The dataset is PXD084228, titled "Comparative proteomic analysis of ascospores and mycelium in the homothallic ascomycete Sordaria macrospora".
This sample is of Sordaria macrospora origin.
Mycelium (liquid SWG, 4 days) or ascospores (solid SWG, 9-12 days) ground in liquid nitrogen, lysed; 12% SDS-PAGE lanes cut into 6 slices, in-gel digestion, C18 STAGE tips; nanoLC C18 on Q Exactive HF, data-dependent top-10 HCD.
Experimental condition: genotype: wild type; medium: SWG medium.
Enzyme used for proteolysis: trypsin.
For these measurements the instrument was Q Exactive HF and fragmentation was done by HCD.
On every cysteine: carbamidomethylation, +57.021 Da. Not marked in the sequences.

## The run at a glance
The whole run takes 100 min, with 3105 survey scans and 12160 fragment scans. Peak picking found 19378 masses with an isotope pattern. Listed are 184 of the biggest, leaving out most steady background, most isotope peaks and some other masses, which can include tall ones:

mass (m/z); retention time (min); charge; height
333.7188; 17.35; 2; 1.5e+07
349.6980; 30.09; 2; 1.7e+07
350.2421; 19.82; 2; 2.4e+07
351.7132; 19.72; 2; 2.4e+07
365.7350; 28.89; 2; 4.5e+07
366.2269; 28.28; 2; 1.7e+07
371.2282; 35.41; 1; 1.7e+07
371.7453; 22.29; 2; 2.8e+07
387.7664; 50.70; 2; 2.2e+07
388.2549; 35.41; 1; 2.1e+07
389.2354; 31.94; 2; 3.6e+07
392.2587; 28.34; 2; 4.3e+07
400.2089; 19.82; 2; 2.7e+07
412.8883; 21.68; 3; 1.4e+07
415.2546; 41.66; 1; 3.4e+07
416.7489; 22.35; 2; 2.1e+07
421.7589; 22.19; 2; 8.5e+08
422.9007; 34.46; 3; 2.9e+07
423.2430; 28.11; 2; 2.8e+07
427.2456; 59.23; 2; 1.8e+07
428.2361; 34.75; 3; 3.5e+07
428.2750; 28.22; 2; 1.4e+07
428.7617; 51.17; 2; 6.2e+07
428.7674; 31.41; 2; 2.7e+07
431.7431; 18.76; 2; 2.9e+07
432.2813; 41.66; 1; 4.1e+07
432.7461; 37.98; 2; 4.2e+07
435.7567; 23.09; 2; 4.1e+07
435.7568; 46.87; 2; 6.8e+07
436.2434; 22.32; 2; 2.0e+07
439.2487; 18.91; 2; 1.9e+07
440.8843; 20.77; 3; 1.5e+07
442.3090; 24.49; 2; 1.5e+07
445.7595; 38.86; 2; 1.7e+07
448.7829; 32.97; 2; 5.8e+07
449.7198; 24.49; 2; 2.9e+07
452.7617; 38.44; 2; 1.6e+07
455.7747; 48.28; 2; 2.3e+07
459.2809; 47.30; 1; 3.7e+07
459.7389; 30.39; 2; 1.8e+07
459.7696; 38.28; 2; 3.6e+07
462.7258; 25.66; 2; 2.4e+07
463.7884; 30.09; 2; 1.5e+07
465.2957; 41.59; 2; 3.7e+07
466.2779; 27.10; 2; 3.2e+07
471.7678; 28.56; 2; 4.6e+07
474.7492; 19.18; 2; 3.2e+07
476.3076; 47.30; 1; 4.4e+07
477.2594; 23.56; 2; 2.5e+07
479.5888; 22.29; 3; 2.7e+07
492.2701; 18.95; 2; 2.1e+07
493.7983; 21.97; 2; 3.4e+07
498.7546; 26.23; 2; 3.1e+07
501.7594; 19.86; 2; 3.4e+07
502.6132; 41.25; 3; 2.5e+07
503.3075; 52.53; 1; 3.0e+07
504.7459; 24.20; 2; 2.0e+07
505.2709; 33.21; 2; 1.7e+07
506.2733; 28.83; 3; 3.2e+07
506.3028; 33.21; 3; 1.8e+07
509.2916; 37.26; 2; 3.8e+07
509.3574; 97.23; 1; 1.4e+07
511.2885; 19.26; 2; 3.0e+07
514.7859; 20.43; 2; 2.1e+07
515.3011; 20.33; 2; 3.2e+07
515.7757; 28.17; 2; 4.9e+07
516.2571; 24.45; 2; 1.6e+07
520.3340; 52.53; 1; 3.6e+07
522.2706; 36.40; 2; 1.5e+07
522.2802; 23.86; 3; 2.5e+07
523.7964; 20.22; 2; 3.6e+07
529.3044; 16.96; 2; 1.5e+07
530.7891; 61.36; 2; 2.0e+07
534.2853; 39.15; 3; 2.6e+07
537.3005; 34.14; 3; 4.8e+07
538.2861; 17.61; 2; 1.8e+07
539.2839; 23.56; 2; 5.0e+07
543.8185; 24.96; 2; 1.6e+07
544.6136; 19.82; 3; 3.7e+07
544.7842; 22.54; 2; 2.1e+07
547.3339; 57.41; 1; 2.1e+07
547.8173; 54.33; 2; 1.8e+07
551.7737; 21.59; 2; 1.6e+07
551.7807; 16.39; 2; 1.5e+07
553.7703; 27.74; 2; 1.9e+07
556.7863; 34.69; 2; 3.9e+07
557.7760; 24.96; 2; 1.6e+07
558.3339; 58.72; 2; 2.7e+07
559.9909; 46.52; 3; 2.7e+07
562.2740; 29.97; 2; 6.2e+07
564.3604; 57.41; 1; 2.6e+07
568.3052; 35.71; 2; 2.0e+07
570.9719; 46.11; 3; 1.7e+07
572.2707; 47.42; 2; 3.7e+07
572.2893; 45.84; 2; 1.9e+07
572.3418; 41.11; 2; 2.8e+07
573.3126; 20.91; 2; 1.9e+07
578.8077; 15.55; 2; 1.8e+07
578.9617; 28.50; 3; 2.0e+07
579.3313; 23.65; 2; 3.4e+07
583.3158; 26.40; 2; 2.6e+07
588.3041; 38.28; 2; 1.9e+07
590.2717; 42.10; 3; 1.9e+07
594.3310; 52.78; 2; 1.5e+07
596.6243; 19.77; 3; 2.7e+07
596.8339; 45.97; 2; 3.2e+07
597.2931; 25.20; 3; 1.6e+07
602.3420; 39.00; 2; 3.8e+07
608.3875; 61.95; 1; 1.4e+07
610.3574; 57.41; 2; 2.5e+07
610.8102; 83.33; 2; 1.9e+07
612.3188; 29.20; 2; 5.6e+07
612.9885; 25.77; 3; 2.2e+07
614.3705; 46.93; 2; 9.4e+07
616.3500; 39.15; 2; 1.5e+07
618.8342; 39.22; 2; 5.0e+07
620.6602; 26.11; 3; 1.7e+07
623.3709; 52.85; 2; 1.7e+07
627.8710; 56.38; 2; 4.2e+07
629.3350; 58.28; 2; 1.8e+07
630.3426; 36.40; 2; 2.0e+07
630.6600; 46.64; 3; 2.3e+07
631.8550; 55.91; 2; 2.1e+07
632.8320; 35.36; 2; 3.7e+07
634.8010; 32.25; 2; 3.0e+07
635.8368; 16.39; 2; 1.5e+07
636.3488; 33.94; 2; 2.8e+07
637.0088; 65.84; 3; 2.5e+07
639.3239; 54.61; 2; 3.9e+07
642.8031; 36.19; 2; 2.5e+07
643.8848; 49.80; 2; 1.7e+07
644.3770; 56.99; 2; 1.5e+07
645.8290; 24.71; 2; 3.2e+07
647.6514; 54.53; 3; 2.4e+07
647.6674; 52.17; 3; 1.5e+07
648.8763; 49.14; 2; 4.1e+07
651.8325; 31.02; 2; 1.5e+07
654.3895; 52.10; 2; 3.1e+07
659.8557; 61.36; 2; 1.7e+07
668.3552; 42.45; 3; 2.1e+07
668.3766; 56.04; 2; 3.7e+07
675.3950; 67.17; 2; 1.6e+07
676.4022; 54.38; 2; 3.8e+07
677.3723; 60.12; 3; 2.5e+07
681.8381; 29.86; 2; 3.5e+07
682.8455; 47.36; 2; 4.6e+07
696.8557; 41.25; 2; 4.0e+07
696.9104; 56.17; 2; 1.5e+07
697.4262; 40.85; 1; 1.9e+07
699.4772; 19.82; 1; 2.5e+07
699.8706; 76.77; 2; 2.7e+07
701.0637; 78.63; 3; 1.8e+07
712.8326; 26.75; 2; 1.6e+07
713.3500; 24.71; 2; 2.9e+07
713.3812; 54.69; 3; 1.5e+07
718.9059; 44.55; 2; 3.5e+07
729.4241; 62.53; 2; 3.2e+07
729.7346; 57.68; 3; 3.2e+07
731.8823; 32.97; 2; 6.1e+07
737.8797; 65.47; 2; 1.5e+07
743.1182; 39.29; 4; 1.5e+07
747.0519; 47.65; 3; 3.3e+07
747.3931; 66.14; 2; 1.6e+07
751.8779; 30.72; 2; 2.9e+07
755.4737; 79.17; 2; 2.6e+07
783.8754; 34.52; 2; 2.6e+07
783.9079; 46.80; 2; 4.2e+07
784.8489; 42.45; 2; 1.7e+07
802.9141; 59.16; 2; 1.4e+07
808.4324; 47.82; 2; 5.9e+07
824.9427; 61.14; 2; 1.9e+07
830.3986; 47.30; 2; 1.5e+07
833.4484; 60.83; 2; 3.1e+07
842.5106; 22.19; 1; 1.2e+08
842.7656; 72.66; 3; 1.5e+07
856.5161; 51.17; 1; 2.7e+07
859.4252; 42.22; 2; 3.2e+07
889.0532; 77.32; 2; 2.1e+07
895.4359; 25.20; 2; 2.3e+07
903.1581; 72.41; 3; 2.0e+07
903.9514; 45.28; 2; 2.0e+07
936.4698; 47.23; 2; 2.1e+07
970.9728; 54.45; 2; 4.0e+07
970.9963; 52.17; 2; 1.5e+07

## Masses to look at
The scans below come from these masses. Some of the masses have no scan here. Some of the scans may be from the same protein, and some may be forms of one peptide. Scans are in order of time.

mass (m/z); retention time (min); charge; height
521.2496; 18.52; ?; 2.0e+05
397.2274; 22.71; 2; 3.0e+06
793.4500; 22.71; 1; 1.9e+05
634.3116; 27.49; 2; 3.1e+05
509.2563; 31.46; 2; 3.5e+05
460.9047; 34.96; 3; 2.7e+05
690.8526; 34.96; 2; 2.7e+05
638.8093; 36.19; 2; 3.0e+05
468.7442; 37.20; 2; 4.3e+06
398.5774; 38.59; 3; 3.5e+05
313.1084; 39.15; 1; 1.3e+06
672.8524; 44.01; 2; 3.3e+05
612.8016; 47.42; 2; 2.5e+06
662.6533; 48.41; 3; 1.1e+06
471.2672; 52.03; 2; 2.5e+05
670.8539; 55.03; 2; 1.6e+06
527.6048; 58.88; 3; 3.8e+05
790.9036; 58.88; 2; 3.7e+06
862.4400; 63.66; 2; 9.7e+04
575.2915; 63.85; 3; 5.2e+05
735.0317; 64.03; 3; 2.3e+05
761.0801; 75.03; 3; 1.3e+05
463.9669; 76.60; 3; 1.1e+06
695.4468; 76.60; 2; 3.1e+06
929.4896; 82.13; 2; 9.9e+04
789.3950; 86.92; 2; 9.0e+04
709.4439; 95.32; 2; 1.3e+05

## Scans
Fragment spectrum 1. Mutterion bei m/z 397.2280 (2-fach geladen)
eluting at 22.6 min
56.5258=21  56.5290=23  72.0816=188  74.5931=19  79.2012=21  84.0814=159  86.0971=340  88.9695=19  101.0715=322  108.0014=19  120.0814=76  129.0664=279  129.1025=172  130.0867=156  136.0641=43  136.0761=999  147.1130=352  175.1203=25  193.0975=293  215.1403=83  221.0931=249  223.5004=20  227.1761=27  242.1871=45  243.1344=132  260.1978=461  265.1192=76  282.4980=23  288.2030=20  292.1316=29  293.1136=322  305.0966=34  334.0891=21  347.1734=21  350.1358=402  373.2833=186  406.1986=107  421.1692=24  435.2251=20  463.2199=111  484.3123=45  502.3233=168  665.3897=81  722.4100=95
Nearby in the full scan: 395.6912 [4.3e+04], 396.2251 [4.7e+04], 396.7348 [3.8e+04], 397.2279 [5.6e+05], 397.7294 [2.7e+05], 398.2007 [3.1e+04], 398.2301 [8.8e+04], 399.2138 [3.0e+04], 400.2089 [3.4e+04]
Proposed sequence: AGYEILK
P(correct): 0.99
Labelled peaks: 147.1130 -> y1 +K, 260.1978 -> y2 +L, 373.2833 -> y3 +I, 502.3233 -> y4 +E, 665.3897 -> y5 +Y, 722.4100 -> y6 +G, 129.0664 -> b2 +AG, 292.1316 -> b3 +Y, 421.1692 -> b4 +E, 129.1025 -> y1-H2O, 130.0867 -> y1-NH3, 242.1871 -> y2-H2O, 484.3123 -> y4-H2O, 101.0715 -> a2, 193.0975 -> internal-GY-CO, 215.1403 -> internal-EI-CO, 221.0931 -> internal-GY, 227.1761 -> internal-IL, 243.1344 -> internal-EI, 265.1192 -> internal-YE-CO, 293.1136 -> internal-YE, 350.1358 -> internal-GYE, 406.1986 -> internal-YEI, 463.2199 -> internal-GYEI, 84.0814 -> immonium K-NH3, 86.0971 -> immonium L/I, 136.0761 -> immonium Y

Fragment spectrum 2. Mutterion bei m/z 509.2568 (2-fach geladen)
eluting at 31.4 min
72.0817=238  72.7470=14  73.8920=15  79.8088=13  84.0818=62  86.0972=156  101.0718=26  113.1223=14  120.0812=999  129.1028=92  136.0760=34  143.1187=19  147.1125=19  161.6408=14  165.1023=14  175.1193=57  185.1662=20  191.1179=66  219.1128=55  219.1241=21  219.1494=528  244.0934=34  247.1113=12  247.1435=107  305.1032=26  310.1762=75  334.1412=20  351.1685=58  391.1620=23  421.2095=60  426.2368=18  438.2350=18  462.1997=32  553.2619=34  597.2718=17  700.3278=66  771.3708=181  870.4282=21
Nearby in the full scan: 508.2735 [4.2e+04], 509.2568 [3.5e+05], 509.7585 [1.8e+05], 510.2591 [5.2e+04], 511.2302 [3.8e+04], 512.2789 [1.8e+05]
Proposed sequence: FVAFDQYK
P(correct): 0.99
Labelled peaks: 147.1125 -> y1 +K, 310.1762 -> y2 +Y, 438.2350 -> y3 +Q, 553.2619 -> y4 +D, 700.3278 -> y5 +F, 771.3708 -> y6 +A, 870.4282 -> y7 +V, 247.1435 -> b2 +FV, 129.1028 -> y1-H2O, 421.2095 -> y3-NH3, 219.1494 -> a2, 191.1179 -> internal-AF-CO, 219.1128 -> internal-AF, 244.0934 -> internal-DQ, 334.1412 -> internal-AFD, 391.1620 -> internal-FDQ, 462.1997 -> internal-AFDQ, 72.0817 -> immonium V, 84.0818 -> immonium K-NH3, 101.0718 -> immonium Q, 120.0812 -> immonium F, 136.0760 -> immonium Y

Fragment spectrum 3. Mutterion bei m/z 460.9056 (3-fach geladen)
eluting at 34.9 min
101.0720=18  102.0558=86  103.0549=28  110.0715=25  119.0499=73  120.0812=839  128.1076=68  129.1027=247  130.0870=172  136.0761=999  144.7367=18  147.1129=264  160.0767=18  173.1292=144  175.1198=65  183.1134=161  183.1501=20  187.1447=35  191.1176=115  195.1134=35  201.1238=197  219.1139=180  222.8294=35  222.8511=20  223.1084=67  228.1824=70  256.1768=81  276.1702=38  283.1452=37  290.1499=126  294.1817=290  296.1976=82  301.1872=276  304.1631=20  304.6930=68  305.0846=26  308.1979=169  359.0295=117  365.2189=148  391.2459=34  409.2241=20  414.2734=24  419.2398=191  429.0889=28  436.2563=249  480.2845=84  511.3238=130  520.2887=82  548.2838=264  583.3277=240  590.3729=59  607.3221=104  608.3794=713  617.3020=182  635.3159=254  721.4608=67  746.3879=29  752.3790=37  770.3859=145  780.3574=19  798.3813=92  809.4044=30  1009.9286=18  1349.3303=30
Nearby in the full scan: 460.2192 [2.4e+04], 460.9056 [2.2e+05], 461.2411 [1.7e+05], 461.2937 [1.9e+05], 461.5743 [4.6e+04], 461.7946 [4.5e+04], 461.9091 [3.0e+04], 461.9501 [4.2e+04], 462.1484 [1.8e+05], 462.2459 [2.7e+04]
Proposed sequence: RVYESYFAAFK
P(correct): 0.99
Labelled peaks: 147.1129 -> y1 +K, 294.1817 -> y2 +F, 365.2189 -> y3 +A, 183.1134 -> y3²⁺, 436.2563 -> y4 +A, 583.3277 -> y5 +F, 746.3879 -> y6 +Y, 256.1768 -> b2 +RV, 419.2398 -> b3 +Y, 548.2838 -> b4 +E, 635.3159 -> b5 +S, 798.3813 -> b6 +Y, 129.1027 -> y1-H2O, 130.0870 -> y1-NH3, 276.1702 -> y2-H2O, 617.3020 -> b5-H2O, 228.1824 -> a2, 391.2459 -> a3, 520.2887 -> a4, 607.3221 -> a5, 770.3859 -> a6, 191.1176 -> internal-FA-CO, 219.1139 -> internal-FA, 290.1499 -> internal-FAA, 102.0558 -> immonium E, 120.0812 -> immonium F, 136.0761 -> immonium Y
Probably co-isolated: VTIPPLPGK (2+), giving 201.1238 -> b2, 301.1872 -> y3, 414.2734 -> y4, 511.3238 -> y5, 608.3794 -> y6, 721.4608 -> y7

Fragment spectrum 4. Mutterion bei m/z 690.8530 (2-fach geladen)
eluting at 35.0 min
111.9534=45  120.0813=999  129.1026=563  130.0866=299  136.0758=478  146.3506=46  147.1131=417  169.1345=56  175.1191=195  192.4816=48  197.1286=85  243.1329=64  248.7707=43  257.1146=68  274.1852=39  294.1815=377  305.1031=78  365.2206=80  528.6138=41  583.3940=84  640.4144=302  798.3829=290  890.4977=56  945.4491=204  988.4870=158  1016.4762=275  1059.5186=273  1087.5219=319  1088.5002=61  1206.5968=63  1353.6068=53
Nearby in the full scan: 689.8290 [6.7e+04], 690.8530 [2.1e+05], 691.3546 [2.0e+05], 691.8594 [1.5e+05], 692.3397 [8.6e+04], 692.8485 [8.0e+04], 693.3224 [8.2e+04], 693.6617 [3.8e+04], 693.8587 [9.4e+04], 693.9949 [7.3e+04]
The same neutral mass as scan 3, in a different charge state and at about the same time. The peaks in common include scan 3's b6, y1, y2 and y3.
Proposed sequence: RVYESYFAAFK
P(correct): 0.99
Labelled peaks: 147.1131 -> y1 +K, 294.1815 -> y2 +F, 365.2206 -> y3 +A, 798.3829 -> b6, 945.4491 -> b7 +F, 1016.4762 -> b8 +A, 1087.5219 -> b9 +A, 129.1026 -> y1-H2O, 130.0866 -> y1-NH3, 988.4870 -> a8, 120.0813 -> immonium F, 136.0758 -> immonium Y

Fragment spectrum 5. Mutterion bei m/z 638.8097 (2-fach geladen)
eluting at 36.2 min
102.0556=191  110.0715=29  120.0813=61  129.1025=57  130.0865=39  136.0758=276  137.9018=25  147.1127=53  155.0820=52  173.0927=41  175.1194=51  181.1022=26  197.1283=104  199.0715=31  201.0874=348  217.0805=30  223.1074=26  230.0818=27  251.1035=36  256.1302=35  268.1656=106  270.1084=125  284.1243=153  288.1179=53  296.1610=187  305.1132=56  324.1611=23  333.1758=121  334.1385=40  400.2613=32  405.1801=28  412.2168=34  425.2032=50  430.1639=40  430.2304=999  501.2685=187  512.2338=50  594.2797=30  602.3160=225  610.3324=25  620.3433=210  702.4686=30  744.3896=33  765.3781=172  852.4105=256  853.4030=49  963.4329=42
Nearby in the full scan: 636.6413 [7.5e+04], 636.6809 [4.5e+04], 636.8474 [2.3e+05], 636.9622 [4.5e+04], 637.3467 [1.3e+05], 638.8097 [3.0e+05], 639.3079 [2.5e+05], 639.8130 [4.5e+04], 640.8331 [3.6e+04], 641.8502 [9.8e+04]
Proposed sequence: (-17.03)-QLAESYTAPGEK
P(correct): 0.99
Labelled peaks: 147.1127 -> y1 +K, 333.1758 -> y3 +GE, 430.2304 -> y4 +P, 501.2685 -> y5 +A, 602.3160 -> y6 +T, 765.3781 -> y7 +Y, 852.4105 -> y8 +S, 296.1610 -> b3 +(-17.03)-QLA, 425.2032 -> b4 +E, 512.2338 -> b5 +S, 129.1025 -> y1-H2O, 130.0865 -> y1-NH3, 412.2168 -> y4-H2O, 197.1283 -> a2, 268.1656 -> a3, 155.0820 -> internal-PG, 173.0927 -> internal-TA, 199.0715 -> internal-ES-H2O, 201.0874 -> internal-AE, 217.0805 -> internal-ES, 223.1074 -> internal-SY-CO, 251.1035 -> internal-SY, 270.1084 -> internal-AES-H2O, 284.1243 -> internal-PGE, 288.1179 -> internal-AES, 102.0556 -> immonium E, 136.0758 -> immonium Y

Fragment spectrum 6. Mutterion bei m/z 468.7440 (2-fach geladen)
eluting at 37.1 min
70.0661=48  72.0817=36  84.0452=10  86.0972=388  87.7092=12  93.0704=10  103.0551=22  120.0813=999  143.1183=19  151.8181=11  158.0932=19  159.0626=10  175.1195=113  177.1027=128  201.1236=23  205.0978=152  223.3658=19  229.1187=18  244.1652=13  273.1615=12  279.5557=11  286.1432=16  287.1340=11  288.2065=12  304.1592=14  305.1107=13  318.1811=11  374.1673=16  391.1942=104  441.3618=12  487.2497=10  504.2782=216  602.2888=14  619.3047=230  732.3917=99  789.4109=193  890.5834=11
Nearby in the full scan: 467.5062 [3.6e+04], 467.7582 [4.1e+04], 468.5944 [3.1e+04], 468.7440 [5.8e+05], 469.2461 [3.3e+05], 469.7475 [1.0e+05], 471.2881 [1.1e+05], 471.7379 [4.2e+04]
Proposed sequence: FGLDLSER
P(correct): 0.99
Labelled peaks: 175.1195 -> y1 +R, 304.1592 -> y2 +E, 391.1942 -> y3 +S, 504.2782 -> y4 +L, 619.3047 -> y5 +D, 732.3917 -> y6 +L, 789.4109 -> y7 +G, 205.0978 -> b2 +FG, 318.1811 -> b3 +L, 158.0932 -> y1-NH3, 287.1340 -> y2-NH3, 374.1673 -> y3-NH3, 487.2497 -> y4-NH3, 177.1027 -> a2, 201.1236 -> internal-LS, 229.1187 -> internal-LD, 84.0452 -> immonium E-H2O, 86.0972 -> immonium L/I, 120.0813 -> immonium F

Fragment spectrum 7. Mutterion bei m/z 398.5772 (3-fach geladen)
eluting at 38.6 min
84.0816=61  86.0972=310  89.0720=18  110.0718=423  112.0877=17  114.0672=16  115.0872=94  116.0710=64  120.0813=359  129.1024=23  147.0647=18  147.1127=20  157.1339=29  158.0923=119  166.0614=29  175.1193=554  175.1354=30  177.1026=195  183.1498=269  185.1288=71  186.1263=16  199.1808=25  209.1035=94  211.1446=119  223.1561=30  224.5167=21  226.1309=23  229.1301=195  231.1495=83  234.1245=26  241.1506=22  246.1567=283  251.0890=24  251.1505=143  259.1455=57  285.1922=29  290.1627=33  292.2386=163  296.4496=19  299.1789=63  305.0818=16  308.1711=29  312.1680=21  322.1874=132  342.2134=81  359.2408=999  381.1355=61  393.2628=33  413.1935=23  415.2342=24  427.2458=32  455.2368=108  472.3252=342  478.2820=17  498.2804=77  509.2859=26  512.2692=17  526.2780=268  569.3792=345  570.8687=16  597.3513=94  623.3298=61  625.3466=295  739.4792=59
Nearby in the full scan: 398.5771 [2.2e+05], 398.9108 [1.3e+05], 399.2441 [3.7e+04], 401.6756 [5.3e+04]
Proposed sequence: GFLHAVPIIAR
P(correct): 0.99
Labelled peaks: 175.1193 -> y1 +R, 246.1567 -> y2 +A, 359.2408 -> y3 +I, 472.3252 -> y4 +I, 569.3792 -> y5 +P, 285.1922 -> y5²⁺, 739.4792 -> y7 +AV, 455.2368 -> b4, 526.2780 -> b5 +A, 625.3466 -> b6 +V, 158.0923 -> y1-NH3, 229.1301 -> y2-NH3, 342.2134 -> y3-NH3, 177.1026 -> a2, 427.2458 -> a4, 498.2804 -> a5, 597.3513 -> a6, 157.1339 -> internal-IA-CO, 183.1498 -> internal-PI-CO, 185.1288 -> internal-IA, 209.1035 -> internal-HA, 211.1446 -> internal-PI, 223.1561 -> internal-LH-CO, 251.1505 -> internal-LH, 308.1711 -> internal-HAV, 322.1874 -> internal-LHA, 86.0972 -> immonium L/I, 110.0718 -> immonium H, 112.0877 -> immonium R-NH3, 120.0813 -> immonium F

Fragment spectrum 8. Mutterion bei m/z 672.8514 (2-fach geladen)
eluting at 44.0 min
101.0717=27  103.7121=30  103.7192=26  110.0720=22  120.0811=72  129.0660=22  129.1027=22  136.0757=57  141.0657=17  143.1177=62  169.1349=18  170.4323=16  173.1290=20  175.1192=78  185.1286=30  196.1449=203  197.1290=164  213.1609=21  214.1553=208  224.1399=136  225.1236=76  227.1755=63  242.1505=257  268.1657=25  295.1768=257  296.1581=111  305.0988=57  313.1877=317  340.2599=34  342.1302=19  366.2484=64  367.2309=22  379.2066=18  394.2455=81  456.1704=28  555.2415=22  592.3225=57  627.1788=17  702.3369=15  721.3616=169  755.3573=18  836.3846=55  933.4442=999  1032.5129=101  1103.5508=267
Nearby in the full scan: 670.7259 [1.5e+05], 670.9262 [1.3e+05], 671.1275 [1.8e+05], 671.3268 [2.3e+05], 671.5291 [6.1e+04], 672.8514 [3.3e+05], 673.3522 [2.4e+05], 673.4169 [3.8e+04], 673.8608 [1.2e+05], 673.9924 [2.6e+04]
Proposed sequence: QLAVPDENVFGR
P(correct): 0.99
Labelled peaks: 175.1192 -> y1 +R, 379.2066 -> y3 +FG, 592.3225 -> y5 +NV, 721.3616 -> y6 +E, 836.3846 -> y7 +D, 933.4442 -> y8 +P, 1032.5129 -> y9 +V, 1103.5508 -> y10 +A, 242.1505 -> b2 +QL, 313.1877 -> b3 +A, 224.1399 -> b2-H2O, 225.1236 -> b2-NH3, 295.1768 -> b3-H2O, 296.1581 -> b3-NH3, 394.2455 -> b4-H2O, 101.0717 -> a1, 214.1553 -> a2, 169.1349 -> internal-VP-CO, 185.1286 -> internal-LA, 197.1290 -> internal-VP, 268.1657 -> internal-AVP, 342.1302 -> internal-PDE, 456.1704 -> internal-PDEN, 555.2415 -> internal-PDENV, 120.0811 -> immonium F

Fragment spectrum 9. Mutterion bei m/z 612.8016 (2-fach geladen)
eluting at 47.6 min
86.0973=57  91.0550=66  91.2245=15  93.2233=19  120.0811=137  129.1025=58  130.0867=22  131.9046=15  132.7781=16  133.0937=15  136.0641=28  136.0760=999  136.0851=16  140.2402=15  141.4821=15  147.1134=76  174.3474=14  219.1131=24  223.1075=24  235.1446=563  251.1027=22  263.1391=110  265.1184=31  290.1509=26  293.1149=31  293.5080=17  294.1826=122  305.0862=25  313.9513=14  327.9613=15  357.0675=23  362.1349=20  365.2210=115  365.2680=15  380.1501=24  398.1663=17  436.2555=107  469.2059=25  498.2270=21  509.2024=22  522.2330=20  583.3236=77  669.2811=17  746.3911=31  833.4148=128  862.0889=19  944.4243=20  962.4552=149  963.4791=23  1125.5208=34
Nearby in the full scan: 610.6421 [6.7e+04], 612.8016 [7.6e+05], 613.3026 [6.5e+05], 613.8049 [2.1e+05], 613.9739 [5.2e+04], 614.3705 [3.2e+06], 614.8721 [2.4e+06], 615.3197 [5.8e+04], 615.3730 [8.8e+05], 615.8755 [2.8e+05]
Relative to scan 4, this peptide measures about 156.10 Da lighter. Recurring here: scan 4's y1, y2 and y3.
Proposed sequence: VYESYFAAFK
P(correct): 0.99
Labelled peaks: 147.1134 -> y1 +K, 294.1826 -> y2 +F, 365.2210 -> y3 +A, 436.2555 -> y4 +A, 583.3236 -> y5 +F, 746.3911 -> y6 +Y, 833.4148 -> y7 +S, 962.4552 -> y8 +E, 1125.5208 -> y9 +Y, 263.1391 -> b2 +VY, 129.1025 -> y1-H2O, 130.0867 -> y1-NH3, 235.1446 -> a2, 219.1131 -> internal-FA, 223.1075 -> internal-SY-CO, 251.1027 -> internal-SY, 265.1184 -> internal-YE-CO, 290.1509 -> internal-FAA, 293.1149 -> internal-YE, 469.2059 -> internal-SYFA, 120.0811 -> immonium F, 136.0760 -> immonium Y

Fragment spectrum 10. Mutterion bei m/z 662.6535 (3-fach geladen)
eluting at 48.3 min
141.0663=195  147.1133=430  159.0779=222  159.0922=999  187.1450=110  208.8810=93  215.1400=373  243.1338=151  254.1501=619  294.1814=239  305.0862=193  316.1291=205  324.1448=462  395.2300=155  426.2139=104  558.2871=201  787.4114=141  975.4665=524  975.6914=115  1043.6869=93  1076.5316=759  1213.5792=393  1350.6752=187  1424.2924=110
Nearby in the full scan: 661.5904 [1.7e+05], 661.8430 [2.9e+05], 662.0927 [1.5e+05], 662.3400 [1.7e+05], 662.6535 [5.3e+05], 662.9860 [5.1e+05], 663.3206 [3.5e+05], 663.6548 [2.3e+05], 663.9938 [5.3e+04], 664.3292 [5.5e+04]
Proposed sequence: GTLEWWHTSTTQYTFK
P(correct): 0.99
Labelled peaks: 147.1133 -> y1 +K, 294.1814 -> y2 +F, 395.2300 -> y3 +T, 558.2871 -> y4 +Y, 787.4114 -> y6 +TQ, 975.4665 -> y8 +ST, 1076.5316 -> y9 +T, 1213.5792 -> y10 +H, 159.0779 -> b2 +GT, 141.0663 -> b2-H2O, 254.1501 -> b3-H2O, 187.1450 -> internal-TL-CO, 215.1400 -> internal-TL, 243.1338 -> internal-LE, 316.1291 -> internal-EW, 324.1448 -> internal-WH, 159.0922 -> immonium W

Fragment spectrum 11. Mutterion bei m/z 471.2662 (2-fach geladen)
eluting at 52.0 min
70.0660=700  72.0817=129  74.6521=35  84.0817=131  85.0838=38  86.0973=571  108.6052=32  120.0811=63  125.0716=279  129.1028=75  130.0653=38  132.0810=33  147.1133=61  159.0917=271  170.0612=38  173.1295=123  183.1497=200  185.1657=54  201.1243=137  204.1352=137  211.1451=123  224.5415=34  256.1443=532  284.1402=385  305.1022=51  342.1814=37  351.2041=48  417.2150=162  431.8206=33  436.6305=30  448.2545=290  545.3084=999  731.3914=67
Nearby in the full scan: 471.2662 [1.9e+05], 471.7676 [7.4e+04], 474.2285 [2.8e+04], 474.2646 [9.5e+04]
Proposed sequence: LPWPPFGK
P(correct): 0.99
Labelled peaks: 147.1133 -> y1 +K, 204.1352 -> y2 +G, 351.2041 -> y3 +F, 448.2545 -> y4 +P, 545.3084 -> y5 +P, 731.3914 -> y6 +W, 211.1451 -> b2 +LP, 129.1028 -> y1-H2O, 183.1497 -> a2, 256.1443 -> internal-PW-CO, 284.1402 -> internal-PW, 342.1814 -> internal-PPF, 70.0660 -> immonium P, 84.0817 -> immonium K-NH3, 86.0973 -> immonium L/I, 120.0811 -> immonium F, 159.0917 -> immonium W

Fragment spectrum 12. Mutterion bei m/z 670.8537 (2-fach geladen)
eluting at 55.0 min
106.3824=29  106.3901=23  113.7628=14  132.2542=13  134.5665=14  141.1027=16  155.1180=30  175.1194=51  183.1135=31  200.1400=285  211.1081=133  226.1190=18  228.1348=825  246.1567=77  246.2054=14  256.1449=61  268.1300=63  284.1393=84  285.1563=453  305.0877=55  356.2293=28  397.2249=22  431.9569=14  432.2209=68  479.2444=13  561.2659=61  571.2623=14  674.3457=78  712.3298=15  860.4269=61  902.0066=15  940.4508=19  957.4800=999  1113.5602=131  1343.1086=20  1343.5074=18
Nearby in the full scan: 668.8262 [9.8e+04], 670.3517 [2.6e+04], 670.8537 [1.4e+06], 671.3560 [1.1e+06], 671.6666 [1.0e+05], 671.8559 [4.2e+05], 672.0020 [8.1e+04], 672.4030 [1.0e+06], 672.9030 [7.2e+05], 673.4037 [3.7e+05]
Proposed sequence: NLGVPWLEGEAR
P(correct): 0.99
Labelled peaks: 175.1194 -> y1 +R, 246.1567 -> y2 +A, 432.2209 -> y4 +GE, 561.2659 -> y5 +E, 674.3457 -> y6 +L, 860.4269 -> y7 +W, 957.4800 -> y8 +P, 479.2444 -> y8²⁺, 228.1348 -> b2 +NL, 285.1563 -> b3 +G, 940.4508 -> y8-NH3, 211.1081 -> b2-NH3, 268.1300 -> b3-NH3, 200.1400 -> a2, 256.1449 -> internal-PW-CO, 284.1393 -> internal-PW, 397.2249 -> internal-PWL, 712.3298 -> internal-PWLEGE

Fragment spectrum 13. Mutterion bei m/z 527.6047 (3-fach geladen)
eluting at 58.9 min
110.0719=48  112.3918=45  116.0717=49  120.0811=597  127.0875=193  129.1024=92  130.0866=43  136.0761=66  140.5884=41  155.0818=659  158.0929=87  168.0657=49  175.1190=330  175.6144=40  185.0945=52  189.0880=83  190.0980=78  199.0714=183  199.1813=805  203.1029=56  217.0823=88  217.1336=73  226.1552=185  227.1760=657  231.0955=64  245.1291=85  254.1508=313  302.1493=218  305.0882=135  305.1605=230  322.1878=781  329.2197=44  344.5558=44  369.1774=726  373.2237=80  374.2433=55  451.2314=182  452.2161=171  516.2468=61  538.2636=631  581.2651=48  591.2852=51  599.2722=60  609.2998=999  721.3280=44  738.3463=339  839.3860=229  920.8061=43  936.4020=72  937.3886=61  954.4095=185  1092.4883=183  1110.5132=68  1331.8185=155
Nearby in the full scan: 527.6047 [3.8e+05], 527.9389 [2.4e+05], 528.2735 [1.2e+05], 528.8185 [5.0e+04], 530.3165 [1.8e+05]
Proposed sequence: ILFPGVDTEASEFR
P(correct): 0.99
Labelled peaks: 175.1190 -> y1 +R, 322.1878 -> y2 +F, 451.2314 -> y3 +E, 538.2636 -> y4 +S, 609.2998 -> y5 +A, 738.3463 -> y6 +E, 839.3860 -> y7 +T, 954.4095 -> y8 +D, 1110.5132 -> y10 +GV, 452.2161 -> y12³⁺ +FP, 227.1760 -> b2 +IL, 374.2433 -> b3 +F, 158.0929 -> y1-NH3, 305.1605 -> y2-NH3, 591.2852 -> y5-H2O, 936.4020 -> y8-H2O, 937.3886 -> y8-NH3, 1092.4883 -> y10-H2O, 199.1813 -> a2, 127.0875 -> internal-PG-CO, 155.0818 -> internal-PG, 189.0880 -> internal-DT-CO, 199.0714 -> internal-DT-H2O, 203.1029 -> internal-TE-CO, 217.0823 -> internal-DT, 217.1336 -> internal-FP-CO, 231.0955 -> internal-TE, 245.1291 -> internal-FP, 254.1508 -> internal-PGV, 302.1493 -> internal-FPG, 369.1774 -> internal-PGVD, 599.2722 -> internal-PGVDTE, 120.0811 -> immonium F

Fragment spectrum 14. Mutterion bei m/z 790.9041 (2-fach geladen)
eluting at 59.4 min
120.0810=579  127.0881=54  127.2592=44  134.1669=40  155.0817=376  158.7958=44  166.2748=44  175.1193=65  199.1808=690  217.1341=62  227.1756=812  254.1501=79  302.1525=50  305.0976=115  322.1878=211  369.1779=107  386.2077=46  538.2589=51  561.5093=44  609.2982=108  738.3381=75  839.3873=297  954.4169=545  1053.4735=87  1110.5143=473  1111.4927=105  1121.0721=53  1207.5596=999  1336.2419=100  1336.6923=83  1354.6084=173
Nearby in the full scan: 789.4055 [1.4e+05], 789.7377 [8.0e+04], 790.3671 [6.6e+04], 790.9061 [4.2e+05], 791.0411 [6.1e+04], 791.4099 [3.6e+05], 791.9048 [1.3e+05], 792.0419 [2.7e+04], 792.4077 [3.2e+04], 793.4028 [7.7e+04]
Same neutral mass as scan 13, at another charge. Recurring here: scan 13's y1, y2, y4, y5, y6, y7, y8 and y10.
Proposed sequence: ILFPGVDTEASEFR
P(correct): 0.99
Labelled peaks: 175.1193 -> y1 +R, 322.1878 -> y2 +F, 538.2589 -> y4 +SE, 609.2982 -> y5 +A, 738.3381 -> y6 +E, 839.3873 -> y7 +T, 954.4169 -> y8 +D, 1053.4735 -> y9 +V, 1110.5143 -> y10 +G, 1207.5596 -> y11 +P, 1354.6084 -> y12 +F, 227.1756 -> b2 +IL, 199.1808 -> a2, 127.0881 -> internal-PG-CO, 155.0817 -> internal-PG, 254.1501 -> internal-PGV, 302.1525 -> internal-FPG, 369.1779 -> internal-PGVD, 120.0810 -> immonium F

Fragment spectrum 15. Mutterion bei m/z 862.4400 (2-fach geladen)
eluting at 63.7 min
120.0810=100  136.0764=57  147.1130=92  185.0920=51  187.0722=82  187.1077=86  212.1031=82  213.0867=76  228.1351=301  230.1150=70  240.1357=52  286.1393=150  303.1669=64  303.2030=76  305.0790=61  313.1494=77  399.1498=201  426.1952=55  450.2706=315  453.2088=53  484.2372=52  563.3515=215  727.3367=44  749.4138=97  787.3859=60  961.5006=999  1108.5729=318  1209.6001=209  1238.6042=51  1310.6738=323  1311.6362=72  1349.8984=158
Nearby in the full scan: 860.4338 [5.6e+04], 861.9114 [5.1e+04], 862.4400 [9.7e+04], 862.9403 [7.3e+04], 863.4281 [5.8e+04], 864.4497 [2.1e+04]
Proposed sequence: ADVQTTFPDADIFGVK
P(correct): 0.90
Labelled peaks: 147.1130 -> y1 +K, 303.2030 -> y3 +GV, 450.2706 -> y4 +F, 563.3515 -> y5 +I, 749.4138 -> y7 +AD, 961.5006 -> y9 +PD, 1108.5729 -> y10 +F, 1209.6001 -> y11 +T, 1310.6738 -> y12 +T, 187.0722 -> b2 +AD, 286.1393 -> b3 +V, 185.0920 -> internal-PD-CO, 212.1031 -> internal-QT-H2O, 213.0867 -> internal-PD, 228.1351 -> internal-VQ, 230.1150 -> internal-QT, 399.1498 -> internal-PDAD, 120.0810 -> immonium F

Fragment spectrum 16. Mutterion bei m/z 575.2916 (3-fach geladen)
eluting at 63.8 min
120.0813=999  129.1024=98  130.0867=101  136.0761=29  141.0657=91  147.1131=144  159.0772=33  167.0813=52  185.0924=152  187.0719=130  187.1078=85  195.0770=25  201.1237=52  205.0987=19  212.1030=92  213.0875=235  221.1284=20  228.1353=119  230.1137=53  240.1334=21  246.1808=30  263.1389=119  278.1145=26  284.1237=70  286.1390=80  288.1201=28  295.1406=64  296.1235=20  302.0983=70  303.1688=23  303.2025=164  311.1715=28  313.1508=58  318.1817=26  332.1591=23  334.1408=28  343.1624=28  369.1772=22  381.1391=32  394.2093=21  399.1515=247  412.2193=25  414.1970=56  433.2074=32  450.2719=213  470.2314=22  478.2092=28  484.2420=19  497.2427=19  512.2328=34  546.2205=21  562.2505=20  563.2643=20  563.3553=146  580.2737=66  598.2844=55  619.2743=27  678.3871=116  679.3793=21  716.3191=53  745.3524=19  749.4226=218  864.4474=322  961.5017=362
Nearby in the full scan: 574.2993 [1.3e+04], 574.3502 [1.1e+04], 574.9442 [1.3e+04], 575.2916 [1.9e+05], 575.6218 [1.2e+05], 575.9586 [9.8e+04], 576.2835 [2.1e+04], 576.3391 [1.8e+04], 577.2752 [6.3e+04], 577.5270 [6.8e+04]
Same neutral mass as scan 15, at another charge and at about the same time. Recurring here: scan 15's b2, b3, y1, y3, y4, y5, y7 and y9.
Proposed sequence: ADVQTTFPDADIFGVK
P(correct): 0.99
Labelled peaks: 147.1131 -> y1 +K, 246.1808 -> y2 +V, 303.2025 -> y3 +G, 450.2719 -> y4 +F, 563.3553 -> y5 +I, 678.3871 -> y6 +D, 749.4226 -> y7 +A, 864.4474 -> y8 +D, 961.5017 -> y9 +P, 187.0719 -> b2 +AD, 286.1390 -> b3 +V, 414.1970 -> b4 +Q, 129.1024 -> y1-H2O, 130.0867 -> y1-NH3, 497.2427 -> b5-H2O, 598.2844 -> b6-H2O, 745.3524 -> b7-H2O, 159.0772 -> a2, 185.0924 -> internal-PD-CO, 205.0987 -> internal-FG, 212.1030 -> internal-QT-H2O, 213.0875 -> internal-PD, 228.1353 -> internal-VQ, 230.1137 -> internal-QT, 284.1237 -> internal-PDA, 302.0983 -> internal-DAD, 318.1817 -> internal-IFG, 343.1624 -> internal-DVQ, 399.1515 -> internal-PDAD, 433.2074 -> internal-DIFG, 512.2328 -> internal-PDADI, 120.0813 -> immonium F

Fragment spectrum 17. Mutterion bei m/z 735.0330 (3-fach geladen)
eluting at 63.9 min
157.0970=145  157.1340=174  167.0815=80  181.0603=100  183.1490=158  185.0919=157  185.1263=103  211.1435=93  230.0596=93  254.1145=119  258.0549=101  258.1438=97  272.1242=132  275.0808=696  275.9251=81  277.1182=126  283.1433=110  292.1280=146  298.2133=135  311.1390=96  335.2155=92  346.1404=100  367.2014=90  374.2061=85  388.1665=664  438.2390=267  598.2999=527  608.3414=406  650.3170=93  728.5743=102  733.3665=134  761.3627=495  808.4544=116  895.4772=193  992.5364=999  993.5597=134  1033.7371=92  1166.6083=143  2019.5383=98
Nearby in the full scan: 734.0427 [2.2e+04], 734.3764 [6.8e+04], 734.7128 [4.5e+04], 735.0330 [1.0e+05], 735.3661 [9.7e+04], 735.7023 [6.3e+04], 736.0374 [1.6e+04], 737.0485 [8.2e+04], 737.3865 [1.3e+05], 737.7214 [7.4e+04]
Proposed sequence: CNLPIYFESSPSSIGLYQK
P(correct): 0.99
Labelled peaks: 438.2390 -> y3 +YQK, 608.3414 -> y5 +GL, 808.4544 -> y7 +SI, 895.4772 -> y8 +S, 992.5364 -> y9 +P, 1166.6083 -> y11 +SS, 275.0808 -> b2 +CN, 388.1665 -> b3 +L, 598.2999 -> b5 +PI, 761.3627 -> b6 +Y, 258.1438 -> y2-NH3, 258.0549 -> b2-NH3, 733.3665 -> a6, 157.0970 -> internal-SP-CO, 167.0815 -> internal-SP-H2O, 183.1490 -> internal-LP-CO, 185.0919 -> internal-SP, 211.1435 -> internal-LP, 254.1145 -> internal-SSP-H2O, 272.1242 -> internal-SSP, 277.1182 -> internal-FE, 283.1433 -> internal-YF-CO, 292.1280 -> internal-YQ, 311.1390 -> internal-YF, 374.2061 -> internal-PIY, 650.3170 -> internal-PIYFE

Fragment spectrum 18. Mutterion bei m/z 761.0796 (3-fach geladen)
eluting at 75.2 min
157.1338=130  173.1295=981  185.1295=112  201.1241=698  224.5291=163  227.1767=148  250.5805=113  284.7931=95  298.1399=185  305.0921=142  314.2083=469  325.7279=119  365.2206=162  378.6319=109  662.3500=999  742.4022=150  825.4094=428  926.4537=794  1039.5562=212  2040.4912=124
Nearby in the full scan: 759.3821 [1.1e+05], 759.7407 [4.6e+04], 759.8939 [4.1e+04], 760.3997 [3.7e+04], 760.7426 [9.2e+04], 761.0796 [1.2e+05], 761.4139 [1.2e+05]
Proposed sequence: SILAGSTAGAVEIAITYPAEFAK at M+1
P(correct): 0.90
Labelled peaks: 365.2206 -> y3 +FAK, 662.3500 -> y6 +PAE, 825.4094 -> y7 +Y, 926.4537 -> y8 +T, 1039.5562 -> y9 +I, 201.1241 -> b2 +SI, 314.2083 -> b3 +L, 173.1295 -> a2, 157.1338 -> internal-LA-CO, 185.1295 -> internal-LA, 227.1767 -> internal-IL, 298.1399 -> internal-PAE

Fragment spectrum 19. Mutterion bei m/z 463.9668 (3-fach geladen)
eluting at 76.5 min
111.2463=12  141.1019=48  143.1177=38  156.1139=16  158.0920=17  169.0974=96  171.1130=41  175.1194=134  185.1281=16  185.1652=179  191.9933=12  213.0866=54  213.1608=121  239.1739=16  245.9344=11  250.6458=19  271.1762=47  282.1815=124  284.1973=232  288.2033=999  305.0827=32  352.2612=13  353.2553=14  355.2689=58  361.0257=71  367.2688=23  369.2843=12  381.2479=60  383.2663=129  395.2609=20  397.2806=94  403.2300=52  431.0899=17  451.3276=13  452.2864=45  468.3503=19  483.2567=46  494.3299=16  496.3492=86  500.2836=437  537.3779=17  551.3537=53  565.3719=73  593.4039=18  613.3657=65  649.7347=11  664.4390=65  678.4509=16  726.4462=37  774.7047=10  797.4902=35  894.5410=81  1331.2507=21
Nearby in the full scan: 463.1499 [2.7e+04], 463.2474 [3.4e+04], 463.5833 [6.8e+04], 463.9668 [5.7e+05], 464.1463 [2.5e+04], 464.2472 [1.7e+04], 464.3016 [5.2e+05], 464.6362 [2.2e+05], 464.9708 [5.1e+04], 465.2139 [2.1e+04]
Proposed sequence: VIAVLPALIPDIR
P(correct): 0.99
Labelled peaks: 175.1194 -> y1 +R, 288.2033 -> y2 +I, 403.2300 -> y3 +D, 500.2836 -> y4 +P, 250.6458 -> y4²⁺, 613.3657 -> y5 +I, 726.4462 -> y6 +L, 797.4902 -> y7 +A, 894.5410 -> y8 +P, 213.1608 -> b2 +VI, 284.1973 -> b3 +A, 383.2663 -> b4 +V, 496.3492 -> b5 +L, 593.4039 -> b6 +P, 664.4390 -> b7 +A, 158.0920 -> y1-NH3, 271.1762 -> y2-NH3, 483.2567 -> y4-NH3, 185.1652 -> a2, 355.2689 -> a4, 141.1019 -> internal-PA-CO, 143.1177 -> internal-AV-CO, 169.0974 -> internal-PA, 171.1130 -> internal-AV, 185.1281 -> internal-IA, 213.0866 -> internal-PD, 282.1815 -> internal-LPA, 381.2479 -> internal-AVLP, 397.2806 -> internal-IAVL

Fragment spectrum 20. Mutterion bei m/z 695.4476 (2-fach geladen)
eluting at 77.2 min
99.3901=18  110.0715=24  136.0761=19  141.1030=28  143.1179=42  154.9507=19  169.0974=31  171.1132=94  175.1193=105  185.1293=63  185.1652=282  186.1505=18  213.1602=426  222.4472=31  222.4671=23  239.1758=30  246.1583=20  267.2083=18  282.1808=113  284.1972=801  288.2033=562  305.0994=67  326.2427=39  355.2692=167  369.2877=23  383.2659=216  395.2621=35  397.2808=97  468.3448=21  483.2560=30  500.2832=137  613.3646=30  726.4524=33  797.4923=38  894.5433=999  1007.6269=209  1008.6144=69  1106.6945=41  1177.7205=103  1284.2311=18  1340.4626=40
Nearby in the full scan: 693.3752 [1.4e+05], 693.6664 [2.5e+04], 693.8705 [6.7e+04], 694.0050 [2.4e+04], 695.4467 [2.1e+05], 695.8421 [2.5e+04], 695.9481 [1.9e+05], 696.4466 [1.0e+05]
Same neutral mass as scan 19, in a different charge state. Recurring here: that scan's b4, y1, y2, y4, y5, y6, y7 and y8.
Proposed sequence: VIAVLPALIPDIR
P(correct): 0.99
Labelled peaks: 175.1193 -> y1 +R, 288.2033 -> y2 +I, 500.2832 -> y4 +PD, 613.3646 -> y5 +I, 726.4524 -> y6 +L, 797.4923 -> y7 +A, 894.5433 -> y8 +P, 1007.6269 -> y9 +L, 1106.6945 -> y10 +V, 213.1602 -> b2 +VI, 284.1972 -> b3 +A, 383.2659 -> b4 +V, 483.2560 -> y4-NH3, 185.1652 -> a2, 355.2692 -> a4, 141.1030 -> internal-PA-CO, 143.1179 -> internal-AV-CO, 169.0974 -> internal-PA, 171.1132 -> internal-AV, 185.1293 -> internal-IA, 282.1808 -> internal-LPA, 397.2808 -> internal-IAVL

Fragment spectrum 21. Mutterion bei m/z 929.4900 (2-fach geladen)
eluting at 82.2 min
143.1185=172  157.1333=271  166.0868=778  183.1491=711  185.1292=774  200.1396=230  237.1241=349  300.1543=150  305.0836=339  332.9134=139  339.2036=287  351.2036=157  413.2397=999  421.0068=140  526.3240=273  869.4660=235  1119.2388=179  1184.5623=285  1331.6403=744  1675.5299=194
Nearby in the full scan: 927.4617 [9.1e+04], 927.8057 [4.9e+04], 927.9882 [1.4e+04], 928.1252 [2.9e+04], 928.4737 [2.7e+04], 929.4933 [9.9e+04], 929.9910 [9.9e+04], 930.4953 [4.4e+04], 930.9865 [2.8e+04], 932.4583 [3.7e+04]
Proposed sequence: ALIDITNQEEGPIQVAF
P(correct): 0.90
Labelled peaks: 166.0868 -> y1 +F, 237.1241 -> y2 +A, 185.1292 -> b2 +AL, 413.2397 -> b4 +ID, 526.3240 -> b5 +I, 869.4660 -> b8 +TNQ, 157.1333 -> a2, 339.2036 -> internal-PIQ

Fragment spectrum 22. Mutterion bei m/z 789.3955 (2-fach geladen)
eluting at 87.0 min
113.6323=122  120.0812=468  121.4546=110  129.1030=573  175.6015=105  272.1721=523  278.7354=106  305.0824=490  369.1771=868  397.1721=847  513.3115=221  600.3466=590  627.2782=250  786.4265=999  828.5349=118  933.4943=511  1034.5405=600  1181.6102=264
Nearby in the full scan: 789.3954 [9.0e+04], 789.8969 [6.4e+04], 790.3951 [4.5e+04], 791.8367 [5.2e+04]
Proposed sequence: (-17.03)-QEGVFTFWSGALPR
P(correct): 0.99
Labelled peaks: 272.1721 -> y2 +PR, 513.3115 -> y5 +GAL, 600.3466 -> y6 +S, 786.4265 -> y7 +W, 933.4943 -> y8 +F, 1034.5405 -> y9 +T, 1181.6102 -> y10 +F, 397.1721 -> b4, 627.2782 -> b6-H2O, 369.1771 -> a4, 120.0812 -> immonium F

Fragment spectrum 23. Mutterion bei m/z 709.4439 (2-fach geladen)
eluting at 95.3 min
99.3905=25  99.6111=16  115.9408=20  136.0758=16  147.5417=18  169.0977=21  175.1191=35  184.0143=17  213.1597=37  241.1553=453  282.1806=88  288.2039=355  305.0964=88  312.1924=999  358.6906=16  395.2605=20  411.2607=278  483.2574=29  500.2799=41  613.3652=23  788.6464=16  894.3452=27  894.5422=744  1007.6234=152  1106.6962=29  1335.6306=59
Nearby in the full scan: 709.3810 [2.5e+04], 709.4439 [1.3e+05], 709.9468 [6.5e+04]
Compared with scan 20, this peptide measures about 27.99 Da heavier. Recurring here: scan 20's y1, y2, y4, y5, y8, y9 and y10. Shifted by that mass: that scan's b2 to 241.1553, b3 to 312.1924, b4 to 411.2607.
Proposed sequence: (+27.99)-VIAVLPALIPDIR
P(correct): 0.85
Labelled peaks: 175.1191 -> y1 +R, 288.2039 -> y2 +I, 500.2799 -> y4 +PD, 613.3652 -> y5 +I, 894.5422 -> y8 +PAL, 1007.6234 -> y9 +L, 1106.6962 -> y10 +V, 241.1553 -> b2 +(+27.99)-VI, 312.1924 -> b3 +A, 411.2607 -> b4 +V, 483.2574 -> y4-NH3, 213.1597 -> a2, 169.0977 -> internal-PA, 282.1806 -> internal-LPA

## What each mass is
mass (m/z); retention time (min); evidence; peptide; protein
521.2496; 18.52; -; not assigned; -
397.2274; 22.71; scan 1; AGYEILK; N-acetyltransferase domain-containing protein (A0A8S8ZEU4)
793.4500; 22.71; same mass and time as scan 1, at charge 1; AGYEILK; N-acetyltransferase domain-containing protein (A0A8S8ZEU4)
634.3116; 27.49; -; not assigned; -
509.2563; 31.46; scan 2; FVAFDQYK; Tricarboxylate transport protein (A0A8S8ZI96)
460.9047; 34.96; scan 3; RVYESYFAAFK; N-acetyltransferase domain-containing protein (A0A8S8ZEU4)
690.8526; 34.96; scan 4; RVYESYFAAFK; N-acetyltransferase domain-containing protein (A0A8S8ZEU4)
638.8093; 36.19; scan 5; (-17.03)-QLAESYTAPGEK; Tricarboxylate transport protein (A0A8S8ZI96)
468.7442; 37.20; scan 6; FGLDLSER; N-acetyltransferase domain-containing protein (A0A8S8ZEU4)
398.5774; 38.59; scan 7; GFLHAVPIIAR; Tricarboxylate transport protein (A0A8S8ZI96)
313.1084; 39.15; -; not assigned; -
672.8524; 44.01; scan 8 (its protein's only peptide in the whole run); QLAVPDENVFGR; Uncharacterized protein (A0A8S8ZM73) (rests on one peptide)
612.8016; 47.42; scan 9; VYESYFAAFK; N-acetyltransferase domain-containing protein (A0A8S8ZEU4)
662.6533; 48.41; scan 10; GTLEWWHTSTTQYTFK; N-acetyltransferase domain-containing protein (A0A8S8ZEU4)
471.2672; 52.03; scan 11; LPWPPFGK; Tricarboxylate transport protein (A0A8S8ZI96)
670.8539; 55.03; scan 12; NLGVPWLEGEAR; N-acetyltransferase domain-containing protein (A0A8S8ZEU4)
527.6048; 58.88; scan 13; ILFPGVDTEASEFR; N-acetyltransferase domain-containing protein (A0A8S8ZEU4)
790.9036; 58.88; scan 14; ILFPGVDTEASEFR; N-acetyltransferase domain-containing protein (A0A8S8ZEU4)
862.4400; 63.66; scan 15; ADVQTTFPDADIFGVK; Translocon-associated protein subunit alpha (A0A8S8ZYU1)
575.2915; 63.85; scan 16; ADVQTTFPDADIFGVK; Translocon-associated protein subunit alpha (A0A8S8ZYU1)
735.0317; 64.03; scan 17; CNLPIYFESSPSSIGLYQK; N-acetyltransferase domain-containing protein (A0A8S8ZEU4)
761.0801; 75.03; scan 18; SILAGSTAGAVEIAITYPAEFAK at M+1; Tricarboxylate transport protein (A0A8S8ZI96)
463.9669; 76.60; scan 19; VIAVLPALIPDIR; N-acetyltransferase domain-containing protein (A0A8S8ZEU4)
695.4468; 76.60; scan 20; VIAVLPALIPDIR; N-acetyltransferase domain-containing protein (A0A8S8ZEU4)
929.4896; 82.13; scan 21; ALIDITNQEEGPIQVAF; Translocon-associated protein subunit alpha (A0A8S8ZYU1)
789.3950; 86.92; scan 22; (-17.03)-QEGVFTFWSGALPR; Tricarboxylate transport protein (A0A8S8ZI96)
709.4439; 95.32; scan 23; (+27.99)-VIAVLPALIPDIR; N-acetyltransferase domain-containing protein (A0A8S8ZEU4)

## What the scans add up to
- Scans 1, 3, 4, 6, 9, 10, 12, 13, 14, 17, 19, 20 and 23: 9 peptides of N-acetyltransferase domain-containing protein (SMACR_08145, A0A8S8ZEU4). These scans cover residues 2-25, 36-49, 55-70, 99-110 and 157-190 of its 243 residues.
- Scans 2, 5, 7, 11, 18 and 22: 6 peptides of Tricarboxylate transport protein (SMACR_07563, A0A8S8ZI96). These scans cover residues 23-45, 60-67, 88-95, 149-159, 193-204 and 257-270 of its 302 residues.
- Scans 15, 16 and 21: 2 peptides of Translocon-associated protein subunit alpha (SMACR_03217, A0A8S8ZYU1). These scans cover residues 42-57 and 66-82 of its 272 residues.